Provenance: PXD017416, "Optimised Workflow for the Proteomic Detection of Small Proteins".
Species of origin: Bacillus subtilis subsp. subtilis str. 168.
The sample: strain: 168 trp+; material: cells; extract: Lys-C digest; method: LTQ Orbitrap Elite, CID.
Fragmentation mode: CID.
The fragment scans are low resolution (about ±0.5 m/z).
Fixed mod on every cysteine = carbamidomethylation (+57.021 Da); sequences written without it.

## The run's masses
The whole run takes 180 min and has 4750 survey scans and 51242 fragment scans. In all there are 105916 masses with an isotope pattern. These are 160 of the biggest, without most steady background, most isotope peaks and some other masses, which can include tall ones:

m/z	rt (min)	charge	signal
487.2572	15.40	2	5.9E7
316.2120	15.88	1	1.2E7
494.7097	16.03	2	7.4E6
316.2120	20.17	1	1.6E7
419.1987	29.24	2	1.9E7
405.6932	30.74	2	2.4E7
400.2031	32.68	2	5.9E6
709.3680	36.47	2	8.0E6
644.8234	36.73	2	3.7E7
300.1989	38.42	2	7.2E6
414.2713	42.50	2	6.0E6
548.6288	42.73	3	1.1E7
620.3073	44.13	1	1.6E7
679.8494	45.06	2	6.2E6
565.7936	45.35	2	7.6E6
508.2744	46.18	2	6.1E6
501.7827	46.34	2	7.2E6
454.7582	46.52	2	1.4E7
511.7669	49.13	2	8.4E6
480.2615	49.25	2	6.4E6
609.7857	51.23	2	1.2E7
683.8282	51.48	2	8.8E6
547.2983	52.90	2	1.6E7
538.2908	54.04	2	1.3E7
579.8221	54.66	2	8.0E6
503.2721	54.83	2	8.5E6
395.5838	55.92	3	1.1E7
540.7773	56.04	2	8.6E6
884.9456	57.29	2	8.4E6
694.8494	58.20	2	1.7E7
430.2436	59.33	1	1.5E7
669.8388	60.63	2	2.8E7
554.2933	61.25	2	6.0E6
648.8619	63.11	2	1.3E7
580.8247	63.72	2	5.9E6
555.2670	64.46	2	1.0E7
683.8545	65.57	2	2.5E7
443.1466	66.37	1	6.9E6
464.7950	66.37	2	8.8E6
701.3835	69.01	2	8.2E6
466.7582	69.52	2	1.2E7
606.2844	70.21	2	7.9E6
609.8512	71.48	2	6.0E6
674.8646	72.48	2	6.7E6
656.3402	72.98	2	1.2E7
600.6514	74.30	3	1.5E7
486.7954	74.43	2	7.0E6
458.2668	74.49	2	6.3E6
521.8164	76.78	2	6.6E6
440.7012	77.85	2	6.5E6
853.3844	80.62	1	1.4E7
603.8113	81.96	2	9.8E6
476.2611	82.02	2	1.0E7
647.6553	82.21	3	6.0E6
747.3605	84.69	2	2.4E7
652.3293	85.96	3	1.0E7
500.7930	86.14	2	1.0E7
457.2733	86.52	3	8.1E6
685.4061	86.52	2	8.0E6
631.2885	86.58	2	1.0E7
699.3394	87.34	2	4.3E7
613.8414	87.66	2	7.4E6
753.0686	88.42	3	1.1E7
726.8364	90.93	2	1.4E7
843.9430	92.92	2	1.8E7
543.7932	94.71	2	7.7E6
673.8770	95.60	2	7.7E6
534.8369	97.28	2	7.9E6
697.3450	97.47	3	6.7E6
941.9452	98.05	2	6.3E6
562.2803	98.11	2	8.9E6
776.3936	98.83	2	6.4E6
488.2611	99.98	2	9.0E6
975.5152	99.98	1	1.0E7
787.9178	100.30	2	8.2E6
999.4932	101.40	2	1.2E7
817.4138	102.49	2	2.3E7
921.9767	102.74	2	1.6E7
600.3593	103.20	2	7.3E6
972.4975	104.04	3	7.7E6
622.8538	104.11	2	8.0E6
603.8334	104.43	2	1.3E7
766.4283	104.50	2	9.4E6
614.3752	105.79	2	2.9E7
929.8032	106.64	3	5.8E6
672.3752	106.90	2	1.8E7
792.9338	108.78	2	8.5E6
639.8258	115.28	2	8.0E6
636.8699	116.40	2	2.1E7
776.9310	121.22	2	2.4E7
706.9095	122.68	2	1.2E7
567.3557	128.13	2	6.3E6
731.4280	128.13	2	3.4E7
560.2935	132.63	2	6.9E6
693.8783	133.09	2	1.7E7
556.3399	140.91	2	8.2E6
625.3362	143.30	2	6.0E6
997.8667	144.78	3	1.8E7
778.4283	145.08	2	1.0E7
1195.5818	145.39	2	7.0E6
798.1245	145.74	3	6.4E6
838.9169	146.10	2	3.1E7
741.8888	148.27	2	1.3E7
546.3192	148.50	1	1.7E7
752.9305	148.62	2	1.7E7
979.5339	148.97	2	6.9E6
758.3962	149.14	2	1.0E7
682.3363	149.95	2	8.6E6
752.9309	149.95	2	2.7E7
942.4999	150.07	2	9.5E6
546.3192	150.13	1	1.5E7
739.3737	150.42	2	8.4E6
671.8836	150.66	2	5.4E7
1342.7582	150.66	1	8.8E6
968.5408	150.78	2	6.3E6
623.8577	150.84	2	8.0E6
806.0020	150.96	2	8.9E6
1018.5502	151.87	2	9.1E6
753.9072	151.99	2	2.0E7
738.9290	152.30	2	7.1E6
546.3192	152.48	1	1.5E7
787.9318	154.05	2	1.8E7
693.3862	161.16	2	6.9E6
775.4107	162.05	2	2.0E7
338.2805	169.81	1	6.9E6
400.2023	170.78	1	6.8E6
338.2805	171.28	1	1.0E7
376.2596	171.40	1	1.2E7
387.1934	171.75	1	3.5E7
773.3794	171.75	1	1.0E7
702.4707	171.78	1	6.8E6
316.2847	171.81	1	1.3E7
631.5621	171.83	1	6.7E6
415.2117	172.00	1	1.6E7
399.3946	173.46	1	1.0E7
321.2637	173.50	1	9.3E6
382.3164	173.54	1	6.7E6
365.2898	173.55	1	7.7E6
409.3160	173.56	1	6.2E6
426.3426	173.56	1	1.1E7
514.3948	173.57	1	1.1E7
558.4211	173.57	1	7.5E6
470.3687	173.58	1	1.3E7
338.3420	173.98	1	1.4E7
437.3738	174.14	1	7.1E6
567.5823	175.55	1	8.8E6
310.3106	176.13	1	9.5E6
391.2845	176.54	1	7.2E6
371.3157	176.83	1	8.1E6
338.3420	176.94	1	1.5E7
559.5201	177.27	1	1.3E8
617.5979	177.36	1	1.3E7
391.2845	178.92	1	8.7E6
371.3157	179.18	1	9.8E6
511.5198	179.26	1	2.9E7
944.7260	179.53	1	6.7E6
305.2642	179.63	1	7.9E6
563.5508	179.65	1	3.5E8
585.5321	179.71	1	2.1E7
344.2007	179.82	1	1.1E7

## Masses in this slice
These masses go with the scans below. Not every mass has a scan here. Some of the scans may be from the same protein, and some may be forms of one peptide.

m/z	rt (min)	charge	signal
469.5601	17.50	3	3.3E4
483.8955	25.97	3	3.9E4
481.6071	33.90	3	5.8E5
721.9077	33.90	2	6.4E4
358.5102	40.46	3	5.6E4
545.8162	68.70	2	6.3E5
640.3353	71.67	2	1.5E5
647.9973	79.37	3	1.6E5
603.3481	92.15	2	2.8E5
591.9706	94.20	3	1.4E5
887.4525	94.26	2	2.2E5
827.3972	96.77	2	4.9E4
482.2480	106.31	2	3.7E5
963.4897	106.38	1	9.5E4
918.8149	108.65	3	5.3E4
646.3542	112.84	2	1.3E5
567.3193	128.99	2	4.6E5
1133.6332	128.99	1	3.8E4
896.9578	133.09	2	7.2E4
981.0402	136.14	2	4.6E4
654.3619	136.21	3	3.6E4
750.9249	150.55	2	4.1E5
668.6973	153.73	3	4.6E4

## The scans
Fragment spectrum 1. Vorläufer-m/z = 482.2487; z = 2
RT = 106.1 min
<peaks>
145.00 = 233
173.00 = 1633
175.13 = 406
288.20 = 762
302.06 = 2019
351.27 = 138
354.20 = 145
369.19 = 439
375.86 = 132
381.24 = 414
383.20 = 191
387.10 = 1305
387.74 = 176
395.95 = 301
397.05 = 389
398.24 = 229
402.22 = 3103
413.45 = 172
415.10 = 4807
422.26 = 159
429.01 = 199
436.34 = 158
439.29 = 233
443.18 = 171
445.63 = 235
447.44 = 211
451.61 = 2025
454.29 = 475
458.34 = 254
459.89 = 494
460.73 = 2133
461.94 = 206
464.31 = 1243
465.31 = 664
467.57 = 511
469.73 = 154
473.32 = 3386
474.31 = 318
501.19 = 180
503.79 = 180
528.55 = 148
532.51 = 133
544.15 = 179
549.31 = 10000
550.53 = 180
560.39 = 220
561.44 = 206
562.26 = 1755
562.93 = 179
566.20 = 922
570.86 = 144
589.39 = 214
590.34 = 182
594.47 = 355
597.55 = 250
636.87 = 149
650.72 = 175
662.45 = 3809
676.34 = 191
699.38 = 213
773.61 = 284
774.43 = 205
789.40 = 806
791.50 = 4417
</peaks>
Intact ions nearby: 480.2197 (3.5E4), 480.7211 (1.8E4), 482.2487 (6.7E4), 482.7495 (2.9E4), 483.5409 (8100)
Fragment assignments: 549.31 (y4); 415.10 (b3); 791.50 (y6); 662.45 (y5); 473.32 (precursor-H2O^2); 402.22 (y3); 302.06 (b2); 562.26 (b4); 173.00 (b1); 387.10 (a3); 789.40 (b6); 288.20 (y2); 175.13 (y1); 145.00 (a1)
ID: [+43.0058]-EELFNLR [0.90]

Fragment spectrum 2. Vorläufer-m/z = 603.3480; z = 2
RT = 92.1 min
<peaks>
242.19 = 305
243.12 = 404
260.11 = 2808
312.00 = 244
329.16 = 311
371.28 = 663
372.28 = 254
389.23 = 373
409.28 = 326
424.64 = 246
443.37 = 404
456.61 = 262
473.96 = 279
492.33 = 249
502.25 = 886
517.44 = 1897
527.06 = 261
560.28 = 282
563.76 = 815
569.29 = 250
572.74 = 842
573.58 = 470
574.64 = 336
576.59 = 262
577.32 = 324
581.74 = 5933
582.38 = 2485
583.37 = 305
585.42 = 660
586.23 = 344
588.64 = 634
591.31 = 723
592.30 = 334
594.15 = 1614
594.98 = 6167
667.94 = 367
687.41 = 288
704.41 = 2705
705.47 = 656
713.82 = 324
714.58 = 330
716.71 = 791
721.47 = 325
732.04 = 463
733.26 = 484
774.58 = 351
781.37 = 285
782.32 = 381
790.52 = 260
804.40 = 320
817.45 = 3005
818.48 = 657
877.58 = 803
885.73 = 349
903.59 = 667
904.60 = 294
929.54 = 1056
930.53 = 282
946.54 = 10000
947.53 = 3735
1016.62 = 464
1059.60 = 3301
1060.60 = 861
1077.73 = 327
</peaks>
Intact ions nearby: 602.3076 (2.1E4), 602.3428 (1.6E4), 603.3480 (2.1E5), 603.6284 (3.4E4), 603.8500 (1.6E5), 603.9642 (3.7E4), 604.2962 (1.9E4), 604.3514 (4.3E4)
Fragment assignments: 946.54 (b7); 947.53 (b7 iso1); 1059.60 (b8); 817.45 (b6); 260.11 (y2); 704.41 (b5); 517.44 (y8^2); 594.15 (precursor-H2O^2); 929.54 (b7-NH3); 502.25 (y4); 1060.60 (b8 iso1); 877.58 (y7); 371.28 (y3-H2O); 818.48 (b6 iso1); 705.47 (b5 iso1); 1016.62 (y8-NH3); 389.23 (y3); 714.58 (y6); 577.32 (a4); 329.16 (b2); 242.19 (y2-H2O); 687.41 (b5-NH3); 930.53 (b7-NH3 iso1); 492.33 (b3)
ID: [+43.0058]-ERYIVLELK [0.80]

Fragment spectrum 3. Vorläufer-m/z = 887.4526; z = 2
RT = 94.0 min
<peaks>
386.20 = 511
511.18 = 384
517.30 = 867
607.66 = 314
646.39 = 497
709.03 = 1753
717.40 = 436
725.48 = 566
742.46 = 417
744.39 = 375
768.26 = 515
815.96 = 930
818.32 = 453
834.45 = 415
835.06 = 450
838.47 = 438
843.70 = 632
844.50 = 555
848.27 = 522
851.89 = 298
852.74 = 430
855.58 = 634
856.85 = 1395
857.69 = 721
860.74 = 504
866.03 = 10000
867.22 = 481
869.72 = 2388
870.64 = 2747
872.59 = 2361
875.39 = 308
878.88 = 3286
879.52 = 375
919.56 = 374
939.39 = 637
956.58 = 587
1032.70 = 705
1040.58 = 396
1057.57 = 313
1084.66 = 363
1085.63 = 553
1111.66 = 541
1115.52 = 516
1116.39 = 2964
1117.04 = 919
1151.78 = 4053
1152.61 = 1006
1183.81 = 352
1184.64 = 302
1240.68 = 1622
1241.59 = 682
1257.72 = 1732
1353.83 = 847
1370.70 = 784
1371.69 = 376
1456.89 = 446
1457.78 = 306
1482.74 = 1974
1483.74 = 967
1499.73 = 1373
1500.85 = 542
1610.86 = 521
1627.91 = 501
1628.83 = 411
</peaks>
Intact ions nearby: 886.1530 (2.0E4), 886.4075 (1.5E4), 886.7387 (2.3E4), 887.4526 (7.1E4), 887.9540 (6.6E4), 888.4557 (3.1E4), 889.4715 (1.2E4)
Fragment assignments: 878.88 (precursor-H2O^2); 1482.74 (b13-NH3); 709.03 (y12^2); 1257.72 (b11); 1240.68 (b11-NH3); 1499.73 (b13); 1483.74 (b13-NH3 iso1); 517.30 (y4); 1353.83 (b12-NH3); 1370.70 (b12); 1032.70 (y9); 1241.59 (b11-NH3 iso1); 939.39 (b8-NH3); 855.58 (b7); 956.58 (b8); 725.48 (b6-NH3); 1500.85 (b13 iso1); 1111.66 (b10-NH3); 1610.86 (b14-NH3); 386.20 (y3-H2O); 1627.91 (b14); 646.39 (y5); 838.47 (b7-NH3); 717.40 (y6); 742.46 (b6); 1628.83 (b14 iso1); 1040.58 (b9-NH3); 1371.69 (b12 iso1); 919.56 (y8); 1057.57 (b9)
ID: [+43.0058]-ANEIRDLTTAEIEQK [0.85]

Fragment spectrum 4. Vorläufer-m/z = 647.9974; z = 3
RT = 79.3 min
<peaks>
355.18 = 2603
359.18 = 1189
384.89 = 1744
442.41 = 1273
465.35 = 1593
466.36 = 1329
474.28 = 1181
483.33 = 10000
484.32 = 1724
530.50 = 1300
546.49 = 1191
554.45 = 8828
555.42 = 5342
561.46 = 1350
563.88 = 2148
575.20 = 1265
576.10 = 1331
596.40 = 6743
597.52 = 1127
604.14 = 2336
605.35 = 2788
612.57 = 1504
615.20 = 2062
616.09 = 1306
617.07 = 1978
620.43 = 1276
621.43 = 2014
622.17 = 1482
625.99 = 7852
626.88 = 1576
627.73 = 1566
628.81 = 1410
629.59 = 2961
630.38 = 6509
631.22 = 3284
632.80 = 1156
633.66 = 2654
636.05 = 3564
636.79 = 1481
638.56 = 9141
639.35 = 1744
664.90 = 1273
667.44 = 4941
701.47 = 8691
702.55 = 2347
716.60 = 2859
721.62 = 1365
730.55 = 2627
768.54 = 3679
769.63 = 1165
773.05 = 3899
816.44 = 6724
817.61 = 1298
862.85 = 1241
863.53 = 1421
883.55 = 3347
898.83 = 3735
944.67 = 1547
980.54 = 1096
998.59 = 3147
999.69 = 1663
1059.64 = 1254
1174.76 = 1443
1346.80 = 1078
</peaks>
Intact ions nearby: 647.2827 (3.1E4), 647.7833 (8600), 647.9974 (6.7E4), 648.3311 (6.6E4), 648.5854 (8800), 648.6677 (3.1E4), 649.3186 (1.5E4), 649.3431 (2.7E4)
Fragment assignments: 483.33 (y4 or b4); 638.56 (b11^2); 554.45 (b5); 701.47 (b6); 596.40 (y5); 816.44 (b7); 667.44 (y6); 898.83 (b16^2); 768.54 (y7); 883.55 (y8); 998.59 (y9); 629.59 (b11-H2O^2); 730.55 (y13^2 or b13^2); 355.18 (y3); 702.55 (b6 iso1); 563.88 (y10^2); 621.43 (y11^2); 384.89 (y7^2); 999.69 (y9 iso1); 465.35 (b4-H2O or y4-H2O); 944.67 (b8); 721.62 (b13-H2O^2 or y13-H2O^2); 530.50 (b9^2); 817.61 (b7 iso1); 442.41 (y8^2); 664.90 (b12-H2O^2); 1059.64 (b9); 862.85 (b15^2); 769.63 (y7 iso1); 597.52 (y5 iso1); 980.54 (y9-H2O); 1346.80 (b12)
ID: [+43.0058]-GRLIAFDQDDTALQHAK [0.75]

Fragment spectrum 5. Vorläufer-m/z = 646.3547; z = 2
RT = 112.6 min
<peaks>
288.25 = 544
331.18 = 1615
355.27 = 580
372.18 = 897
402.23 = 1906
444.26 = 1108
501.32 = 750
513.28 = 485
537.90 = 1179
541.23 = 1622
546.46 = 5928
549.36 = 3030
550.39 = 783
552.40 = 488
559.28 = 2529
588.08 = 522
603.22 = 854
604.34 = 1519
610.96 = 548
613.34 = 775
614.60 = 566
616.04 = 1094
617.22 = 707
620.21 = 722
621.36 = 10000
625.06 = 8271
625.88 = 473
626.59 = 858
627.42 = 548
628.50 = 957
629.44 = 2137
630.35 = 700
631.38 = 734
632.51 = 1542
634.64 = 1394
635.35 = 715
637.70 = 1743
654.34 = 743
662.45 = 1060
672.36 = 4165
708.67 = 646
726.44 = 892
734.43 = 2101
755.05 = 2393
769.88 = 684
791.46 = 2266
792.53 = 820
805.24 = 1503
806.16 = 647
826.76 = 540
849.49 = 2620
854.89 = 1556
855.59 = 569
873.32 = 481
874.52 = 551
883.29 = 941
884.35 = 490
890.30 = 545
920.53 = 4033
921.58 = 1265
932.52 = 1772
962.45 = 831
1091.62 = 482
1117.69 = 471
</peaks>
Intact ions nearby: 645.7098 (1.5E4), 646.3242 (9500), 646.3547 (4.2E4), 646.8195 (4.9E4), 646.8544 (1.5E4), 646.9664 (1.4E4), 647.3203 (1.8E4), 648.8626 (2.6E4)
Relative to scan 1, the neutral mass is about 328.21 Da heavier. Shared peaks include scan 1's y2, y3, y4, y5 and y6. Shifted by that mass: scan 1's b1 to 501.32 (b4 here), b4 to 890.30 (b7 here), b6 to 1117.69 (b9 here).
Fragment assignments: 546.46 (y8^2); 920.53 (y7); 549.36 (y4); 559.28 (b9^2); 791.46 (y6); 402.23 (y3); 637.70 (precursor-H2O^2); 921.58 (y7 iso1); 662.45 (y5); 372.18 (b3); 726.44 (b6-NH3); 792.53 (y6 iso1); 550.39 (y4 iso1); 613.34 (b5-NH3); 501.32 (b4); 355.27 (b3-NH3); 890.30 (b7); 288.25 (y2); 1091.62 (y8); 873.32 (b7-NH3); 1117.69 (b9)
ID: SLK[+43.0058]EELFNLR [0.85]

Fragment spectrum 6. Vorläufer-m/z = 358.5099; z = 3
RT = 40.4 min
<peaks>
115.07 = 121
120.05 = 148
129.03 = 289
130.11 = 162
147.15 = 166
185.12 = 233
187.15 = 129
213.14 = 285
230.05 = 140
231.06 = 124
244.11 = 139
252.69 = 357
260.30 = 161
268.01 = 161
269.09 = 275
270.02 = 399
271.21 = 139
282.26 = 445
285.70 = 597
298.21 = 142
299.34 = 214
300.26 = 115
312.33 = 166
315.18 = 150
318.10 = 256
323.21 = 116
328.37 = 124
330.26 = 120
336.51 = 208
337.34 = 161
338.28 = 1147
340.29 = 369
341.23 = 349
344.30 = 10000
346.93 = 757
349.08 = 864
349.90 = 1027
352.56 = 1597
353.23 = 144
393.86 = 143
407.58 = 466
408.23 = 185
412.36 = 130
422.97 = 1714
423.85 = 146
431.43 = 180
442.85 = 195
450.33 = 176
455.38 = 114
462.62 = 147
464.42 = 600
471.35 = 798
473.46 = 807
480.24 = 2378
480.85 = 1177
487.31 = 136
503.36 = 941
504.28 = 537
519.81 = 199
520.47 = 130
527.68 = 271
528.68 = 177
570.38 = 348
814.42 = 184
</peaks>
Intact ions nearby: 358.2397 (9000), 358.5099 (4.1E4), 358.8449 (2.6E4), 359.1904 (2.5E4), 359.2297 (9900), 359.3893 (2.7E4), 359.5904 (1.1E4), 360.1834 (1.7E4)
Fragment assignments: 480.24 (y7^2); 422.97 (y6^2); 352.56 (precursor-H2O^3); 349.08 (b3-H2O); 471.35 (y7-H2O^2); 464.42 (b7^2); 285.70 (y4^2); 252.69 (b4^2); 570.38 (y4)
ID: [+43.0058]-ADHHFYLK [0.85]

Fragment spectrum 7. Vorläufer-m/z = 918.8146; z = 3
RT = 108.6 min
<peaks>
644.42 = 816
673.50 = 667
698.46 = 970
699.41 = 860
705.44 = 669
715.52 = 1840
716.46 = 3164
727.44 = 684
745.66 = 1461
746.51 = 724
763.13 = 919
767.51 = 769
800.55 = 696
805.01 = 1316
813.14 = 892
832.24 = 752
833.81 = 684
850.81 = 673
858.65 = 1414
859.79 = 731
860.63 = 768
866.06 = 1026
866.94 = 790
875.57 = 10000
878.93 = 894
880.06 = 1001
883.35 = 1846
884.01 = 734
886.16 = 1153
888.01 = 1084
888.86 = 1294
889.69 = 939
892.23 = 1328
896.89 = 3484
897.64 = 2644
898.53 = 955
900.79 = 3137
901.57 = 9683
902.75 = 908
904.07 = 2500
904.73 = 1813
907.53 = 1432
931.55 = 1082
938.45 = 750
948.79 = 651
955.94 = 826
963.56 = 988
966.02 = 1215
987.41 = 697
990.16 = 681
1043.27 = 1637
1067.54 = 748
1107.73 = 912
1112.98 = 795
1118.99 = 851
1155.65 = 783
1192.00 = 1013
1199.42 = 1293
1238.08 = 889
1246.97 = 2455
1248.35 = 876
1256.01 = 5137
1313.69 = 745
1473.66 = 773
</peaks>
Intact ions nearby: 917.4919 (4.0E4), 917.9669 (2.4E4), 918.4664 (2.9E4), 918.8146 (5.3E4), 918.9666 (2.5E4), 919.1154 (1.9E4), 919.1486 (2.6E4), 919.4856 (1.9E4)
Fragment assignments: 1256.01 (b24^2); 745.66 (y7); 858.65 (y8); 1199.42 (b23^2); 1192.00 (y23^2); 698.46 (b13^2); 763.13 (b14^2); 644.42 (y6); 1155.65 (b22^2); 859.79 (y8 iso1); 746.51 (y7 iso1); 705.44 (y20^3); 948.79 (b18^2)
ID: ANWPGNRNDVGTIESGNLITSISIPK selected as M+1 [0.85]

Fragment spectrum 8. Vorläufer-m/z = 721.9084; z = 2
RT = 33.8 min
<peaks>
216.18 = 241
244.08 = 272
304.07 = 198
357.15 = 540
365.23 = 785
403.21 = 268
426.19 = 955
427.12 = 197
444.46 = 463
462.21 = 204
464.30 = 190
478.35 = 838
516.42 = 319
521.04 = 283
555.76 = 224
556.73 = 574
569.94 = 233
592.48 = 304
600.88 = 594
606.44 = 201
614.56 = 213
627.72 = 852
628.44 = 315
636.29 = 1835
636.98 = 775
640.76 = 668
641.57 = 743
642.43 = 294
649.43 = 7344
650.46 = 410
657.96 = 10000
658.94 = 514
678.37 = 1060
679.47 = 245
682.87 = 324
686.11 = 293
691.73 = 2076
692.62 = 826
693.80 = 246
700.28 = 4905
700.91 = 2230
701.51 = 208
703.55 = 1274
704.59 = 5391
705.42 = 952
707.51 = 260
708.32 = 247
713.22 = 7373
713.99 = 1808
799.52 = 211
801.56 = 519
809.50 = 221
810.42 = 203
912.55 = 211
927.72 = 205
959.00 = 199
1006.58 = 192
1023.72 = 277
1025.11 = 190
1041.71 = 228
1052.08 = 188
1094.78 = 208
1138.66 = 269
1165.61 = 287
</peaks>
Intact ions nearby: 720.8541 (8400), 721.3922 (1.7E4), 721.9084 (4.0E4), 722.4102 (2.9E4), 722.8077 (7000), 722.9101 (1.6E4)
Fragment assignments: 713.22 (precursor-H2O^2); 357.15 (b3); 801.56 (y7); 516.42 (y5); 1165.61 (b10-NH3); 403.21 (y4); 216.18 (a2); 912.55 (y8-H2O)
ID: [+43.0058]-TVIREREIAANK [0.85]

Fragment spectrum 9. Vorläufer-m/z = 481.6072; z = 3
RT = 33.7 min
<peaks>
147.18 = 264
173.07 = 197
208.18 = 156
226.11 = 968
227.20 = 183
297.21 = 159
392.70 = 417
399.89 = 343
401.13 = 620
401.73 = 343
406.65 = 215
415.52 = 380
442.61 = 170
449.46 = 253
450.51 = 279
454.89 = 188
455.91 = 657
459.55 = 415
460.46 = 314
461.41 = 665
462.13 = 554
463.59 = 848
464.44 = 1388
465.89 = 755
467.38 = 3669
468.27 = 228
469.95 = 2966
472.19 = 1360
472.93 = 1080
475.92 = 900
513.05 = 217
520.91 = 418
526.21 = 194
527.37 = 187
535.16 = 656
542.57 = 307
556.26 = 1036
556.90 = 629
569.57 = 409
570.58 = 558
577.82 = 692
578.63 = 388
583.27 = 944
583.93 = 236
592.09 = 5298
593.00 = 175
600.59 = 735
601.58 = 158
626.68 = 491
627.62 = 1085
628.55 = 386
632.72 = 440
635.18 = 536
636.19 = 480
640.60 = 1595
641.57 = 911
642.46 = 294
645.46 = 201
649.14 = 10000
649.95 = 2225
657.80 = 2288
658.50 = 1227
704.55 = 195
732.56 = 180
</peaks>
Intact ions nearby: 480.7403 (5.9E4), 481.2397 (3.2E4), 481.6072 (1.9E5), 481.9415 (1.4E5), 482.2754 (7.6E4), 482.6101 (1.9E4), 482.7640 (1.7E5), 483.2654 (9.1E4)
Fragment assignments: 649.14 (b11^2); 592.09 (b10^2); 464.44 (b7^2); 556.26 (b9^2); 226.11 (b2-H2O); 583.27 (b10-H2O^2 or b10-NH3^2); 475.92 (precursor-H2O^3); 465.89 (y8^2); 600.59 (y10^2); 520.91 (b8^2); 399.89 (b6^2); 147.18 (y1); 645.46 (y6)
ID: [+43.0058]-TVIREREIAANK [0.90]

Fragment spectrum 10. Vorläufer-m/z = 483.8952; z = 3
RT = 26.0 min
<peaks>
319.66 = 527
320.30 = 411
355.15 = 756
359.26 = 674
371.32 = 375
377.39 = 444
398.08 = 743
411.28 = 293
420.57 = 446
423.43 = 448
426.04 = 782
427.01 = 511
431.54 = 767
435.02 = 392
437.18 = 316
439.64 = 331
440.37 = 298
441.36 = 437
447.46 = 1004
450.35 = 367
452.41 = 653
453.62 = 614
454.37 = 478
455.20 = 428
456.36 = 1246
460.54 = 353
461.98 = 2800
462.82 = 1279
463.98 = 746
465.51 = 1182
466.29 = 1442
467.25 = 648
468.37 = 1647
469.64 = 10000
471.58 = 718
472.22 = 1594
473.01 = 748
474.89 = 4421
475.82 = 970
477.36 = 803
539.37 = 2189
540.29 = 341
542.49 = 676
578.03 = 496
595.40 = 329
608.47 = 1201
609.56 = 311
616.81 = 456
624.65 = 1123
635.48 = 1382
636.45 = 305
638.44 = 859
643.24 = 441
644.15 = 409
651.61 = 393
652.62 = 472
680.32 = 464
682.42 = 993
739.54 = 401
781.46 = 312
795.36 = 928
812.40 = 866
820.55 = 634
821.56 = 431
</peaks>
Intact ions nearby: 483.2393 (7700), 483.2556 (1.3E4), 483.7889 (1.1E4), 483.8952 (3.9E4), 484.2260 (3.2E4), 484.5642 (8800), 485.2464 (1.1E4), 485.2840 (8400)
Fragment assignments: 539.37 (y5); 468.37 (y4); 635.48 (y12^2); 456.36 (b8^2); 447.46 (b8-H2O^2); 812.40 (b7); 638.44 (y6); 355.15 (y3); 450.35 (y4-H2O); 540.29 (y5 iso1)
ID: [+43.0058]-HDASQDDVALAHK [0.90]

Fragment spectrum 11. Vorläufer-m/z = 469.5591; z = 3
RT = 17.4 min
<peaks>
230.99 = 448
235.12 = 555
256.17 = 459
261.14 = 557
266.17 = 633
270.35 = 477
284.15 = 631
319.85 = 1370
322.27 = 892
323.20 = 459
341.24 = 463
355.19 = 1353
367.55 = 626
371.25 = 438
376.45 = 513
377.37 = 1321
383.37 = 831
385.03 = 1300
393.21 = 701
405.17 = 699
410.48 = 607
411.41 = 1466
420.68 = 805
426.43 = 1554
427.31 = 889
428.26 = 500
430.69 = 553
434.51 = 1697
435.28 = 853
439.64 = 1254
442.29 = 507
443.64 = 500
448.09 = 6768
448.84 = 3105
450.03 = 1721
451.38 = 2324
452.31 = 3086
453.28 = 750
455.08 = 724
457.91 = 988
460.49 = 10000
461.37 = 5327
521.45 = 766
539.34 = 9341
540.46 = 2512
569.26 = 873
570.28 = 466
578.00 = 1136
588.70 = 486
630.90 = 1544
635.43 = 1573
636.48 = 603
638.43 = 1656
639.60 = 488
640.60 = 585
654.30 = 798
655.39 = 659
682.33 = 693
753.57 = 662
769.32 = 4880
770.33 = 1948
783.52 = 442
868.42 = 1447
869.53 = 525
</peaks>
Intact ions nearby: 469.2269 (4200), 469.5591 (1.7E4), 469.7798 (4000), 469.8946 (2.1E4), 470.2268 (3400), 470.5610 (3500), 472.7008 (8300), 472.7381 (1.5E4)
Against scan 10, this peptide measures about 43.01 Da lighter. Recurring here: scan 10's y3, y6 and y12^2. Moved by the same mass: that scan's b7 to 769.32.
Fragment assignments: 539.34 (y5 or b5); 769.32 (b7); 451.38 (y4-NH3); 770.33 (b7 iso1); 434.51 (b8^2 or y8^2); 638.43 (y6); 635.43 (y12^2); 630.90 (b12^2); 868.42 (b8 or y8); 319.85 (y6^2); 355.19 (y3); 377.37 (y7^2); 385.03 (b7^2); 578.00 (y11^2); 654.30 (b6); 393.21 (b4-H2O); 753.57 (y7); 266.17 (y2-H2O); 284.15 (y2); 639.60 (y6 iso1)
ID: HDASQDDVALAHK [0.99]

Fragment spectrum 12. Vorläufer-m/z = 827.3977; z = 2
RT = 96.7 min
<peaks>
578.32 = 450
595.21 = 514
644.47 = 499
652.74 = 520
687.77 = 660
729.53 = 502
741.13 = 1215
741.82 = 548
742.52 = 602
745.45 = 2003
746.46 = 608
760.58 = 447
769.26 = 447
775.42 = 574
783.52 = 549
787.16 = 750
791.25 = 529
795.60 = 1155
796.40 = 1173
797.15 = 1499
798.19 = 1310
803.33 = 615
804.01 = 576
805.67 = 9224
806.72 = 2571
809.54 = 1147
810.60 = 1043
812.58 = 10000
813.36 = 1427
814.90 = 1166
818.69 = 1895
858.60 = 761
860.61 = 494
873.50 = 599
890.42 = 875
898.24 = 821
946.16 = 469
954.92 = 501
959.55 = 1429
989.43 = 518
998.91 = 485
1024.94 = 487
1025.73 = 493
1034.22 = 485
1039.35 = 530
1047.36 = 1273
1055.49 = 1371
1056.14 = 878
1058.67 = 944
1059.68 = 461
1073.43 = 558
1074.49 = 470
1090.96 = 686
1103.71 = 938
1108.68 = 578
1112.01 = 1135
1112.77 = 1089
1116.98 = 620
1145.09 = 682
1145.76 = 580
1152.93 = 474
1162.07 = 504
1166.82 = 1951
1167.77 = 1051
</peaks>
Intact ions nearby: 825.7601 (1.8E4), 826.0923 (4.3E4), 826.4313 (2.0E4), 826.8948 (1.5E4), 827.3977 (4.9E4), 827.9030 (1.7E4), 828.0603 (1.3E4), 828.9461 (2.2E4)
Fragment assignments: no assignments
ID: unknown

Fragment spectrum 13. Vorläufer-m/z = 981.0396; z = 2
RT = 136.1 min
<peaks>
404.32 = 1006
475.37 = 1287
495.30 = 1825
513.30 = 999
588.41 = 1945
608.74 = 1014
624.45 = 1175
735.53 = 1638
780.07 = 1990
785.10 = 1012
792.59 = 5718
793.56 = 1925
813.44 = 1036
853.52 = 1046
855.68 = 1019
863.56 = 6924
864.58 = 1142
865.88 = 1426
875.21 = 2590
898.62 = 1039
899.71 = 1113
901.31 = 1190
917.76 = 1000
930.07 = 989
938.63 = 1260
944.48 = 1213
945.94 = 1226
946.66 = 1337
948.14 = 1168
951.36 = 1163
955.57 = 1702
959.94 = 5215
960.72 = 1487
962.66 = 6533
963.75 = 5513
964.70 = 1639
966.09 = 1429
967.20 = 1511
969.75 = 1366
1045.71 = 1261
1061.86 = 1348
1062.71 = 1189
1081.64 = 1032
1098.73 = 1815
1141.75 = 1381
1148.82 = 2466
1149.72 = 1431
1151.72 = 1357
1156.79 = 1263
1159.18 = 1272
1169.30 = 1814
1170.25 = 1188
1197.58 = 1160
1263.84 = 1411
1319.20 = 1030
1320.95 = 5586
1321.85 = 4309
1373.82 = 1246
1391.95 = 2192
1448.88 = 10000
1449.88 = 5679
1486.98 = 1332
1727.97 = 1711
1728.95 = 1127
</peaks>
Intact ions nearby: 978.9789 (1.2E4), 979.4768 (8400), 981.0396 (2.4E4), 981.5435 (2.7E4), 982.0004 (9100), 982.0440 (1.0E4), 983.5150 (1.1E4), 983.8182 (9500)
Fragment assignments: 1448.88 (y16); 863.56 (y9); 962.66 (y10); 792.59 (y8); 1449.88 (y16 iso1); 1320.95 (y14); 1321.85 (y14 iso1); 875.21 (y19^2); 1148.82 (y12); 1391.95 (y15); 588.41 (y6); 793.56 (y8 iso1); 495.30 (b5-H2O); 1098.73 (b12); 1727.97 (b19); 735.53 (y7); 1149.72 (y12 iso1); 1263.84 (y13); 1151.72 (b13-H2O); 1061.86 (y11); 1486.98 (b16); 475.37 (y5); 1373.82 (b15); 624.45 (b7-NH3); 864.58 (y9 iso1); 1728.95 (b19 iso1); 813.44 (b9); 1081.64 (b12-NH3); 404.32 (y4); 513.30 (b5)
ID: LVNSVGAGDSVVAGFLAGISK [0.99]

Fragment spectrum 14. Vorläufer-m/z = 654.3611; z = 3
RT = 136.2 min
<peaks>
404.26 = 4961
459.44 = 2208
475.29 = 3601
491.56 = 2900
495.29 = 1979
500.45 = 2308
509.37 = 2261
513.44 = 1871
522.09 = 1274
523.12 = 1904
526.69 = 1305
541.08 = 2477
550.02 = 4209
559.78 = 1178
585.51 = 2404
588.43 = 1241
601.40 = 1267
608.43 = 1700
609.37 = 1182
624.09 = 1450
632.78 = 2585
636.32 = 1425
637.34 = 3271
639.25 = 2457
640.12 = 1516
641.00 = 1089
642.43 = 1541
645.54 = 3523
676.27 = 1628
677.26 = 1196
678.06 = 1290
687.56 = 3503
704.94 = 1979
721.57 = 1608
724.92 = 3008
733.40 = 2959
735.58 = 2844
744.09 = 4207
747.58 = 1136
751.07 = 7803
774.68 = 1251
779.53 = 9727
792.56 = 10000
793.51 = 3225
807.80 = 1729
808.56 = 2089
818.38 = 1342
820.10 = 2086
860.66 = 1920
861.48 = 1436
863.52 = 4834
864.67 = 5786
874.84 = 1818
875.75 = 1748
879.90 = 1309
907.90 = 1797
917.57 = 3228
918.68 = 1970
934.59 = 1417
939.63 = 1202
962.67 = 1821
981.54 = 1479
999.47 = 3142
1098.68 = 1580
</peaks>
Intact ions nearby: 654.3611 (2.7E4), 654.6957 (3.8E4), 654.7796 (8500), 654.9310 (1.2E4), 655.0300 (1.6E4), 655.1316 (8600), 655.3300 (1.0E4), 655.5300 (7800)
Same neutral mass as scan 13, in a different charge state and at about the same time. Shared peaks include scan 13's b12, y4, y5, y6, y8, y9 and y10.
Fragment assignments: 792.56 (y8); 779.53 (b17^2); 864.67 (b19^2); 404.26 (y4); 863.52 (y9); 550.02 (b12^2); 744.09 (b16^2); 475.29 (y5); 687.56 (b15^2); 793.51 (y8 iso1); 999.47 (b11); 724.92 (y16^2); 585.51 (b13^2); 500.45 (b11^2); 495.29 (b5-H2O); 962.67 (y10); 1098.68 (b12); 981.54 (b11-H2O); 774.68 (y17^2); 588.43 (y6)
ID: LVNSVGAGDSVVAGFLAGISK [0.99]

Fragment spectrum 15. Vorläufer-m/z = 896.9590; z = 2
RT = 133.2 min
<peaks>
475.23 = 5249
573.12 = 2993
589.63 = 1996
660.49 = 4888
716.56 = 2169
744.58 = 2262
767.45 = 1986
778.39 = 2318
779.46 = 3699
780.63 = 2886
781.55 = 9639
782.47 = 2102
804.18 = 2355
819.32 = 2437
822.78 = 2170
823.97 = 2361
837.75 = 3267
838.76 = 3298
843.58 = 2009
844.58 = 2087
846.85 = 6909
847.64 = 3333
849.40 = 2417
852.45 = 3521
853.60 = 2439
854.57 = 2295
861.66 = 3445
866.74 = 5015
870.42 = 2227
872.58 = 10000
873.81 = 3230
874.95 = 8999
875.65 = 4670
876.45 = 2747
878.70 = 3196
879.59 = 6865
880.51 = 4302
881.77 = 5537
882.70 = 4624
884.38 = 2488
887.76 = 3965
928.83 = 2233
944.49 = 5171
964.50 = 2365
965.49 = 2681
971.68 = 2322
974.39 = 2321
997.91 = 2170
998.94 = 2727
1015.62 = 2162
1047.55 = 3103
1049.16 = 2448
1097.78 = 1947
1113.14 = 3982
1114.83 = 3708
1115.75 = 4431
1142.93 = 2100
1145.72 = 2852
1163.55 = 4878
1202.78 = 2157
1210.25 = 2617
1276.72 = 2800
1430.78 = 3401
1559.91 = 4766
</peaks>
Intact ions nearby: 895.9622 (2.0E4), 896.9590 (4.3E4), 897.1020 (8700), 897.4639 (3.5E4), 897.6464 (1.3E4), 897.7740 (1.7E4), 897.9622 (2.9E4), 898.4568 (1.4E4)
Fragment assignments: 944.49 (b9); 1163.55 (y10); 1559.91 (b14); 1115.75 (b10); 887.76 (precursor-H2O^2); 1430.78 (b13); 1276.72 (y11); 849.40 (y7); 1202.78 (b11); 844.58 (b15^2)
ID: FVNGVLSNIK[+43.0058]SDIEQS [0.90]

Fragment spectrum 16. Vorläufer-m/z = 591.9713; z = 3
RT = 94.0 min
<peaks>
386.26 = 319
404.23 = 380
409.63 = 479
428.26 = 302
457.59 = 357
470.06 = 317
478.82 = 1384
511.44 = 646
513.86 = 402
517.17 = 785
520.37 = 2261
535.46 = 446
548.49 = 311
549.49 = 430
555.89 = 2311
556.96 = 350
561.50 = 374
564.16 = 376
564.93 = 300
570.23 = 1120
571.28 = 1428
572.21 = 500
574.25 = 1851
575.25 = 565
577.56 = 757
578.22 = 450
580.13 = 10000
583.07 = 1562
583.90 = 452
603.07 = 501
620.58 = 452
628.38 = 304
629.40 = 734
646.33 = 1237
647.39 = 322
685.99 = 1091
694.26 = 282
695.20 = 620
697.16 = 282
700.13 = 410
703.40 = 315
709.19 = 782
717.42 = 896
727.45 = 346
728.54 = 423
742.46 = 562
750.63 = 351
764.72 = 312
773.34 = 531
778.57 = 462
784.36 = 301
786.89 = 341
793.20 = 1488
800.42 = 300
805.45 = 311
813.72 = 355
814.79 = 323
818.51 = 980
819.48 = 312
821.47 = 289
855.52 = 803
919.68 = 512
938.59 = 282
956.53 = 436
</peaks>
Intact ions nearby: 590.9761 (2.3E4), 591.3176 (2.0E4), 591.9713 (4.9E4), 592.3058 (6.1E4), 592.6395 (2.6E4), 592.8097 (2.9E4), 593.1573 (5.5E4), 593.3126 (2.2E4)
The same neutral mass as scan 3, at another charge and at about the same time. Recurring here: scan 3's b6, b7, b8, y5 and y6.
Fragment assignments: 555.89 (b10-H2O^2); 520.37 (b9-H2O^2); 574.25 (y10^2); 478.82 (b8^2); 646.33 (y5); 685.99 (b12^2); 818.51 (y7); 717.42 (y6); 855.52 (b7); 742.46 (b6); 956.53 (b8); 404.23 (y3); 647.39 (y5 iso1); 386.26 (y3-H2O); 819.48 (y7 iso1); 628.38 (y5-H2O)
ID: [+43.0058]-ANEIRDLTTAEIEQK [0.85]

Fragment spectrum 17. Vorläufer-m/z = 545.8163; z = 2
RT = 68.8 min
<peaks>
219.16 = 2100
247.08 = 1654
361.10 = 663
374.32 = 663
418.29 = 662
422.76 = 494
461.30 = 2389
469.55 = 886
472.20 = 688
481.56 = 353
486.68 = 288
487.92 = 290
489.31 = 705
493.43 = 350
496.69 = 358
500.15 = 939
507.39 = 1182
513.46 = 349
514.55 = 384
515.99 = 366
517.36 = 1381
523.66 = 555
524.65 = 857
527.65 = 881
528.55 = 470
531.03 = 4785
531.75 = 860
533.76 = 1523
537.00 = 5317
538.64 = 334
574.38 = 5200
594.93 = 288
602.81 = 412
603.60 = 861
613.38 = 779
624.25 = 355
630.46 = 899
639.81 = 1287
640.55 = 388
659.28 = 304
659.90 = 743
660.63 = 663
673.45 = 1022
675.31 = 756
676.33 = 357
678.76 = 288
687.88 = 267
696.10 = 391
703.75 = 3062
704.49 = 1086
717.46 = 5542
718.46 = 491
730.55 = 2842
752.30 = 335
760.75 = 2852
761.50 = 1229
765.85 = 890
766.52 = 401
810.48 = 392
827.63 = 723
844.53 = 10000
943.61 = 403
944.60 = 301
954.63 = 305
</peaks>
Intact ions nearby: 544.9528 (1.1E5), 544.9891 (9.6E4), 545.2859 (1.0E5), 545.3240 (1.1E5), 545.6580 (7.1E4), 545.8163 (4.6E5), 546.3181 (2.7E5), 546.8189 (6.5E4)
Against scan 15, the neutral mass is about 702.29 Da lighter. Shared peaks include scan 15's b9. Shifted by that mass: that scan's y10 to 461.30 (y4 here), y11 to 574.38 (y5 here).
Fragment assignments: 844.53 (y8); 717.46 (b7); 537.00 (precursor-H2O^2); 574.38 (y5); 730.55 (y7); 461.30 (y4); 219.16 (a2); 247.08 (b2); 517.36 (b5); 673.45 (y6); 630.46 (b6); 613.38 (b6-NH3); 489.31 (a5); 374.32 (y3); 418.29 (b4); 422.76 (y8^2); 718.46 (b7 iso1); 943.61 (y9); 944.60 (b9)
ID: FVNGVLSNIK [0.99]

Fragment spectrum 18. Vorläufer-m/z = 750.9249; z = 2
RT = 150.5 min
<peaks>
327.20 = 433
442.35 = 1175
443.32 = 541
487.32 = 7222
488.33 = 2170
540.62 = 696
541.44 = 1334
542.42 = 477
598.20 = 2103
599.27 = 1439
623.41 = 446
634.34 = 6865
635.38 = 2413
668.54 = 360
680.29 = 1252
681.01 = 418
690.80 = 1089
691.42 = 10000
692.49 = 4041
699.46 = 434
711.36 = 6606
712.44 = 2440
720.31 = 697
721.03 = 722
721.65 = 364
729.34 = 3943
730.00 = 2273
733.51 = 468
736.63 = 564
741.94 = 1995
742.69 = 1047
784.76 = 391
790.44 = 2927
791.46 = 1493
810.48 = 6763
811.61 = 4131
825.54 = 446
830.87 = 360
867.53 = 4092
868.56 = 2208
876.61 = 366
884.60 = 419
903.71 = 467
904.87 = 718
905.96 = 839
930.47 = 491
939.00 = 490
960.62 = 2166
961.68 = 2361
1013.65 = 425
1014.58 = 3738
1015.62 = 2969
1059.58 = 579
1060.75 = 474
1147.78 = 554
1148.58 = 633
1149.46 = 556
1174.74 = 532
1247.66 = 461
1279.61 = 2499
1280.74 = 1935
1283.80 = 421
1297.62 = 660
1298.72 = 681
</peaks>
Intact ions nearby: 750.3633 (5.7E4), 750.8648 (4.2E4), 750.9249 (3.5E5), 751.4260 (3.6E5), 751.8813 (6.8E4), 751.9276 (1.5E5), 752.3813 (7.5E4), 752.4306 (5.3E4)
Fragment assignments: 691.42 (y7); 487.32 (y5); 634.34 (y6); 810.48 (b8); 711.36 (b7); 811.61 (b8 iso1); 867.53 (b9); 692.49 (y7 iso1); 1014.58 (b10); 1015.62 (b10 iso1); 790.44 (y8); 712.44 (b7 iso1); 635.38 (y6 iso1); 868.56 (b9 iso1); 488.33 (y5 iso1); 960.62 (y10); 598.20 (b6); 741.94 (precursor-H2O^2); 791.46 (y8 iso1); 541.44 (b5); 442.35 (b4); 742.69 (precursor-NH3^2); 1297.62 (b13); 1059.58 (y11); 1174.74 (y12); 542.42 (b5 iso1); 1060.75 (y11 iso1); 623.41 (y13^2); 327.20 (b3)
ID: [+43.0058]-VLADVGLVGFPSVGK [0.90]

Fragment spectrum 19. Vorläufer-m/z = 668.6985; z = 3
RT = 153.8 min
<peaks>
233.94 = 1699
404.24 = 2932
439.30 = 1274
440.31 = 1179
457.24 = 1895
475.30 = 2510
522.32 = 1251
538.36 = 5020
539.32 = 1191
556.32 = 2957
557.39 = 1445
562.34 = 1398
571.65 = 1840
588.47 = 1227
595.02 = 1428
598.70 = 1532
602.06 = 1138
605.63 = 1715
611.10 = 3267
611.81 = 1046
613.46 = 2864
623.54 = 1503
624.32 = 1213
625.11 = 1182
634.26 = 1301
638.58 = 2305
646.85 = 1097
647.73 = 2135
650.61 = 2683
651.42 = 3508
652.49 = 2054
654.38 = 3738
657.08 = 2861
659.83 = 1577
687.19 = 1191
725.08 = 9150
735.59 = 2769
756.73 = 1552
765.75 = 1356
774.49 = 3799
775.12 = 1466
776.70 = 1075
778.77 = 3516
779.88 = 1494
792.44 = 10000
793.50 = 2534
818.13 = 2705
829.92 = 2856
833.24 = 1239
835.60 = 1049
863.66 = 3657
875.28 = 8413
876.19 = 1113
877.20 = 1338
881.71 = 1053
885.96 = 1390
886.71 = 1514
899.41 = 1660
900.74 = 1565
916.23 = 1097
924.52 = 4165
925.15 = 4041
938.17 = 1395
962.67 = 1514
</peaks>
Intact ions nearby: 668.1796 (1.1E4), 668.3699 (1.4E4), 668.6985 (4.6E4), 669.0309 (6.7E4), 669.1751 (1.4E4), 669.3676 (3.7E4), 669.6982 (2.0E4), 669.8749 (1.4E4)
Relative to scan 13, the neutral mass is about 43.01 Da heavier. Shared peaks include that scan's y4, y5, y6, y7, y8, y9, y10 and y19^2. Moved by the same mass: that scan's b5 to 556.32.
Fragment assignments: 792.44 (y8); 725.08 (y16^2); 875.28 (y19^2); 924.52 (y20^2); 774.49 (y17^2); 863.66 (y9); 556.32 (b5); 404.24 (y4); 735.59 (y7); 818.13 (y18^2); 793.50 (y8 iso1); 475.30 (y5); 457.24 (b4); 962.67 (y10); 557.39 (b5 iso1); 885.96 (b19^2); 588.47 (y6)
ID: [+43.0058]-LVNSVGAGDSVVAGFLAGISK [0.85]

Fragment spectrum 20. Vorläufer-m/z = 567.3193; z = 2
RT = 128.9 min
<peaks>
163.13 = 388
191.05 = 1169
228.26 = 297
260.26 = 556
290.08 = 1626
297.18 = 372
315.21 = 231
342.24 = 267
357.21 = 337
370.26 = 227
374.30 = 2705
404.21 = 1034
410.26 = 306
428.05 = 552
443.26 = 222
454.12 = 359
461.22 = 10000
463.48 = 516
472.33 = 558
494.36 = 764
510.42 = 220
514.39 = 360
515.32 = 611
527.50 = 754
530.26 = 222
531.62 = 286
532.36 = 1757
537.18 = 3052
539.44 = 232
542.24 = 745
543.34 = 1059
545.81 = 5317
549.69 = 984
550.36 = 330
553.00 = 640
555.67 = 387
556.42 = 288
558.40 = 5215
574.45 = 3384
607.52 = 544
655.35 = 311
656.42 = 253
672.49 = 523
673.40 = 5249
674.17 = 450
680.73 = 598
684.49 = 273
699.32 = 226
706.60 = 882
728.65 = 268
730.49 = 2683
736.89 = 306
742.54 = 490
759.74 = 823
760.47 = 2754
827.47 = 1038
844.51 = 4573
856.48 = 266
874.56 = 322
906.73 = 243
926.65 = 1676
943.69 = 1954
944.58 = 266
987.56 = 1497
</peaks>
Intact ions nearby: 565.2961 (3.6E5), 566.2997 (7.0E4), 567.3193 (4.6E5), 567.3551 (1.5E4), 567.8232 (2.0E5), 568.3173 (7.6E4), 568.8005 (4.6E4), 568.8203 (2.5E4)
Against scan 17, the neutral mass is about 43.01 Da heavier. Shared peaks include that scan's y3, y5, y6, y7, y8 and y9. Shifted by that mass: scan 17's b2 to 290.08, b7 to 760.47, b9 to 987.56.
Fragment assignments: 461.22 (b4 or y4); 673.40 (y6); 558.40 (precursor-H2O^2); 844.51 (y8); 574.45 (y5); 760.47 (b7); 374.30 (y3); 730.49 (y7); 943.69 (y9); 532.36 (a5); 926.65 (y9-NH3); 290.08 (b2); 987.56 (b9); 191.05 (b1); 543.34 (b5-NH3); 827.47 (y8-NH3); 404.21 (b3); 542.24 (b5-H2O); 472.33 (y9^2); 260.26 (y2); 163.13 (a1); 874.56 (b8); 944.58 (y9 iso1); 856.48 (b8-H2O)
ID: [+43.0058]-FVNGVLSNIK [0.85]

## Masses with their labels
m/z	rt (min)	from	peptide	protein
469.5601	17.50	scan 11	HDASQDDVALAHK	ymaD
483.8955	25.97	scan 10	[+43.0058]-HDASQDDVALAHK	ymaD
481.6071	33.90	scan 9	[+43.0058]-TVIREREIAANK	rpmC
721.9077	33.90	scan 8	[+43.0058]-TVIREREIAANK	rpmC
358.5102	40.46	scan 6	[+43.0058]-ADHHFYLK	ymaD
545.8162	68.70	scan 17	FVNGVLSNIK	nusB
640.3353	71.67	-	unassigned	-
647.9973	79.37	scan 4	[+43.0058]-GRLIAFDQDDTALQHAK (uncertain)	rsmH, if the peptide is right
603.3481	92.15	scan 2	[+43.0058]-ERYIVLELK (uncertain)	obg, if the peptide is right
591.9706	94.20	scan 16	[+43.0058]-ANEIRDLTTAEIEQK	rpmC
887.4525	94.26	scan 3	[+43.0058]-ANEIRDLTTAEIEQK	rpmC
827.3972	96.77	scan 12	unassigned	-
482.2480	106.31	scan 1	[+43.0058]-EELFNLR	rpmC
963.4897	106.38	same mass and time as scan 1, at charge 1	[+43.0058]-EELFNLR	rpmC
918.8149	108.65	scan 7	ANWPGNRNDVGTIESGNLITSISIPK selected as M+1	ymaD
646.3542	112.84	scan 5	SLK[+43.0058]EELFNLR	rpmC
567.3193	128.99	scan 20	[+43.0058]-FVNGVLSNIK	nusB
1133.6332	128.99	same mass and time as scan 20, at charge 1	[+43.0058]-FVNGVLSNIK	nusB
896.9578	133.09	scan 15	FVNGVLSNIK[+43.0058]SDIEQS	nusB
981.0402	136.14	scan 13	LVNSVGAGDSVVAGFLAGISK	fruK
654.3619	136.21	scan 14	LVNSVGAGDSVVAGFLAGISK	fruK
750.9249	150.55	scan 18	[+43.0058]-VLADVGLVGFPSVGK	obg
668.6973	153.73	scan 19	[+43.0058]-LVNSVGAGDSVVAGFLAGISK	fruK

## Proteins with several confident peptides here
- Scans 1, 3, 5, 8, 9 and 16: 4 peptides of Large ribosomal subunit protein uL29 (rpmC, P12873). These scans cover residues 3-17, 20-29 and 55-66 of its 66 residues.
- Scans 6, 7, 10 and 11: 3 peptides of Uncharacterized protein YmaD (ymaD, O31790). These scans cover residues 2-35 and 106-118 of its 150 residues.
- Scans 15, 17 and 20: 2 peptides of Transcription antitermination protein NusB (nusB, P54520). These scans cover residues 116-131 of its 131 residues.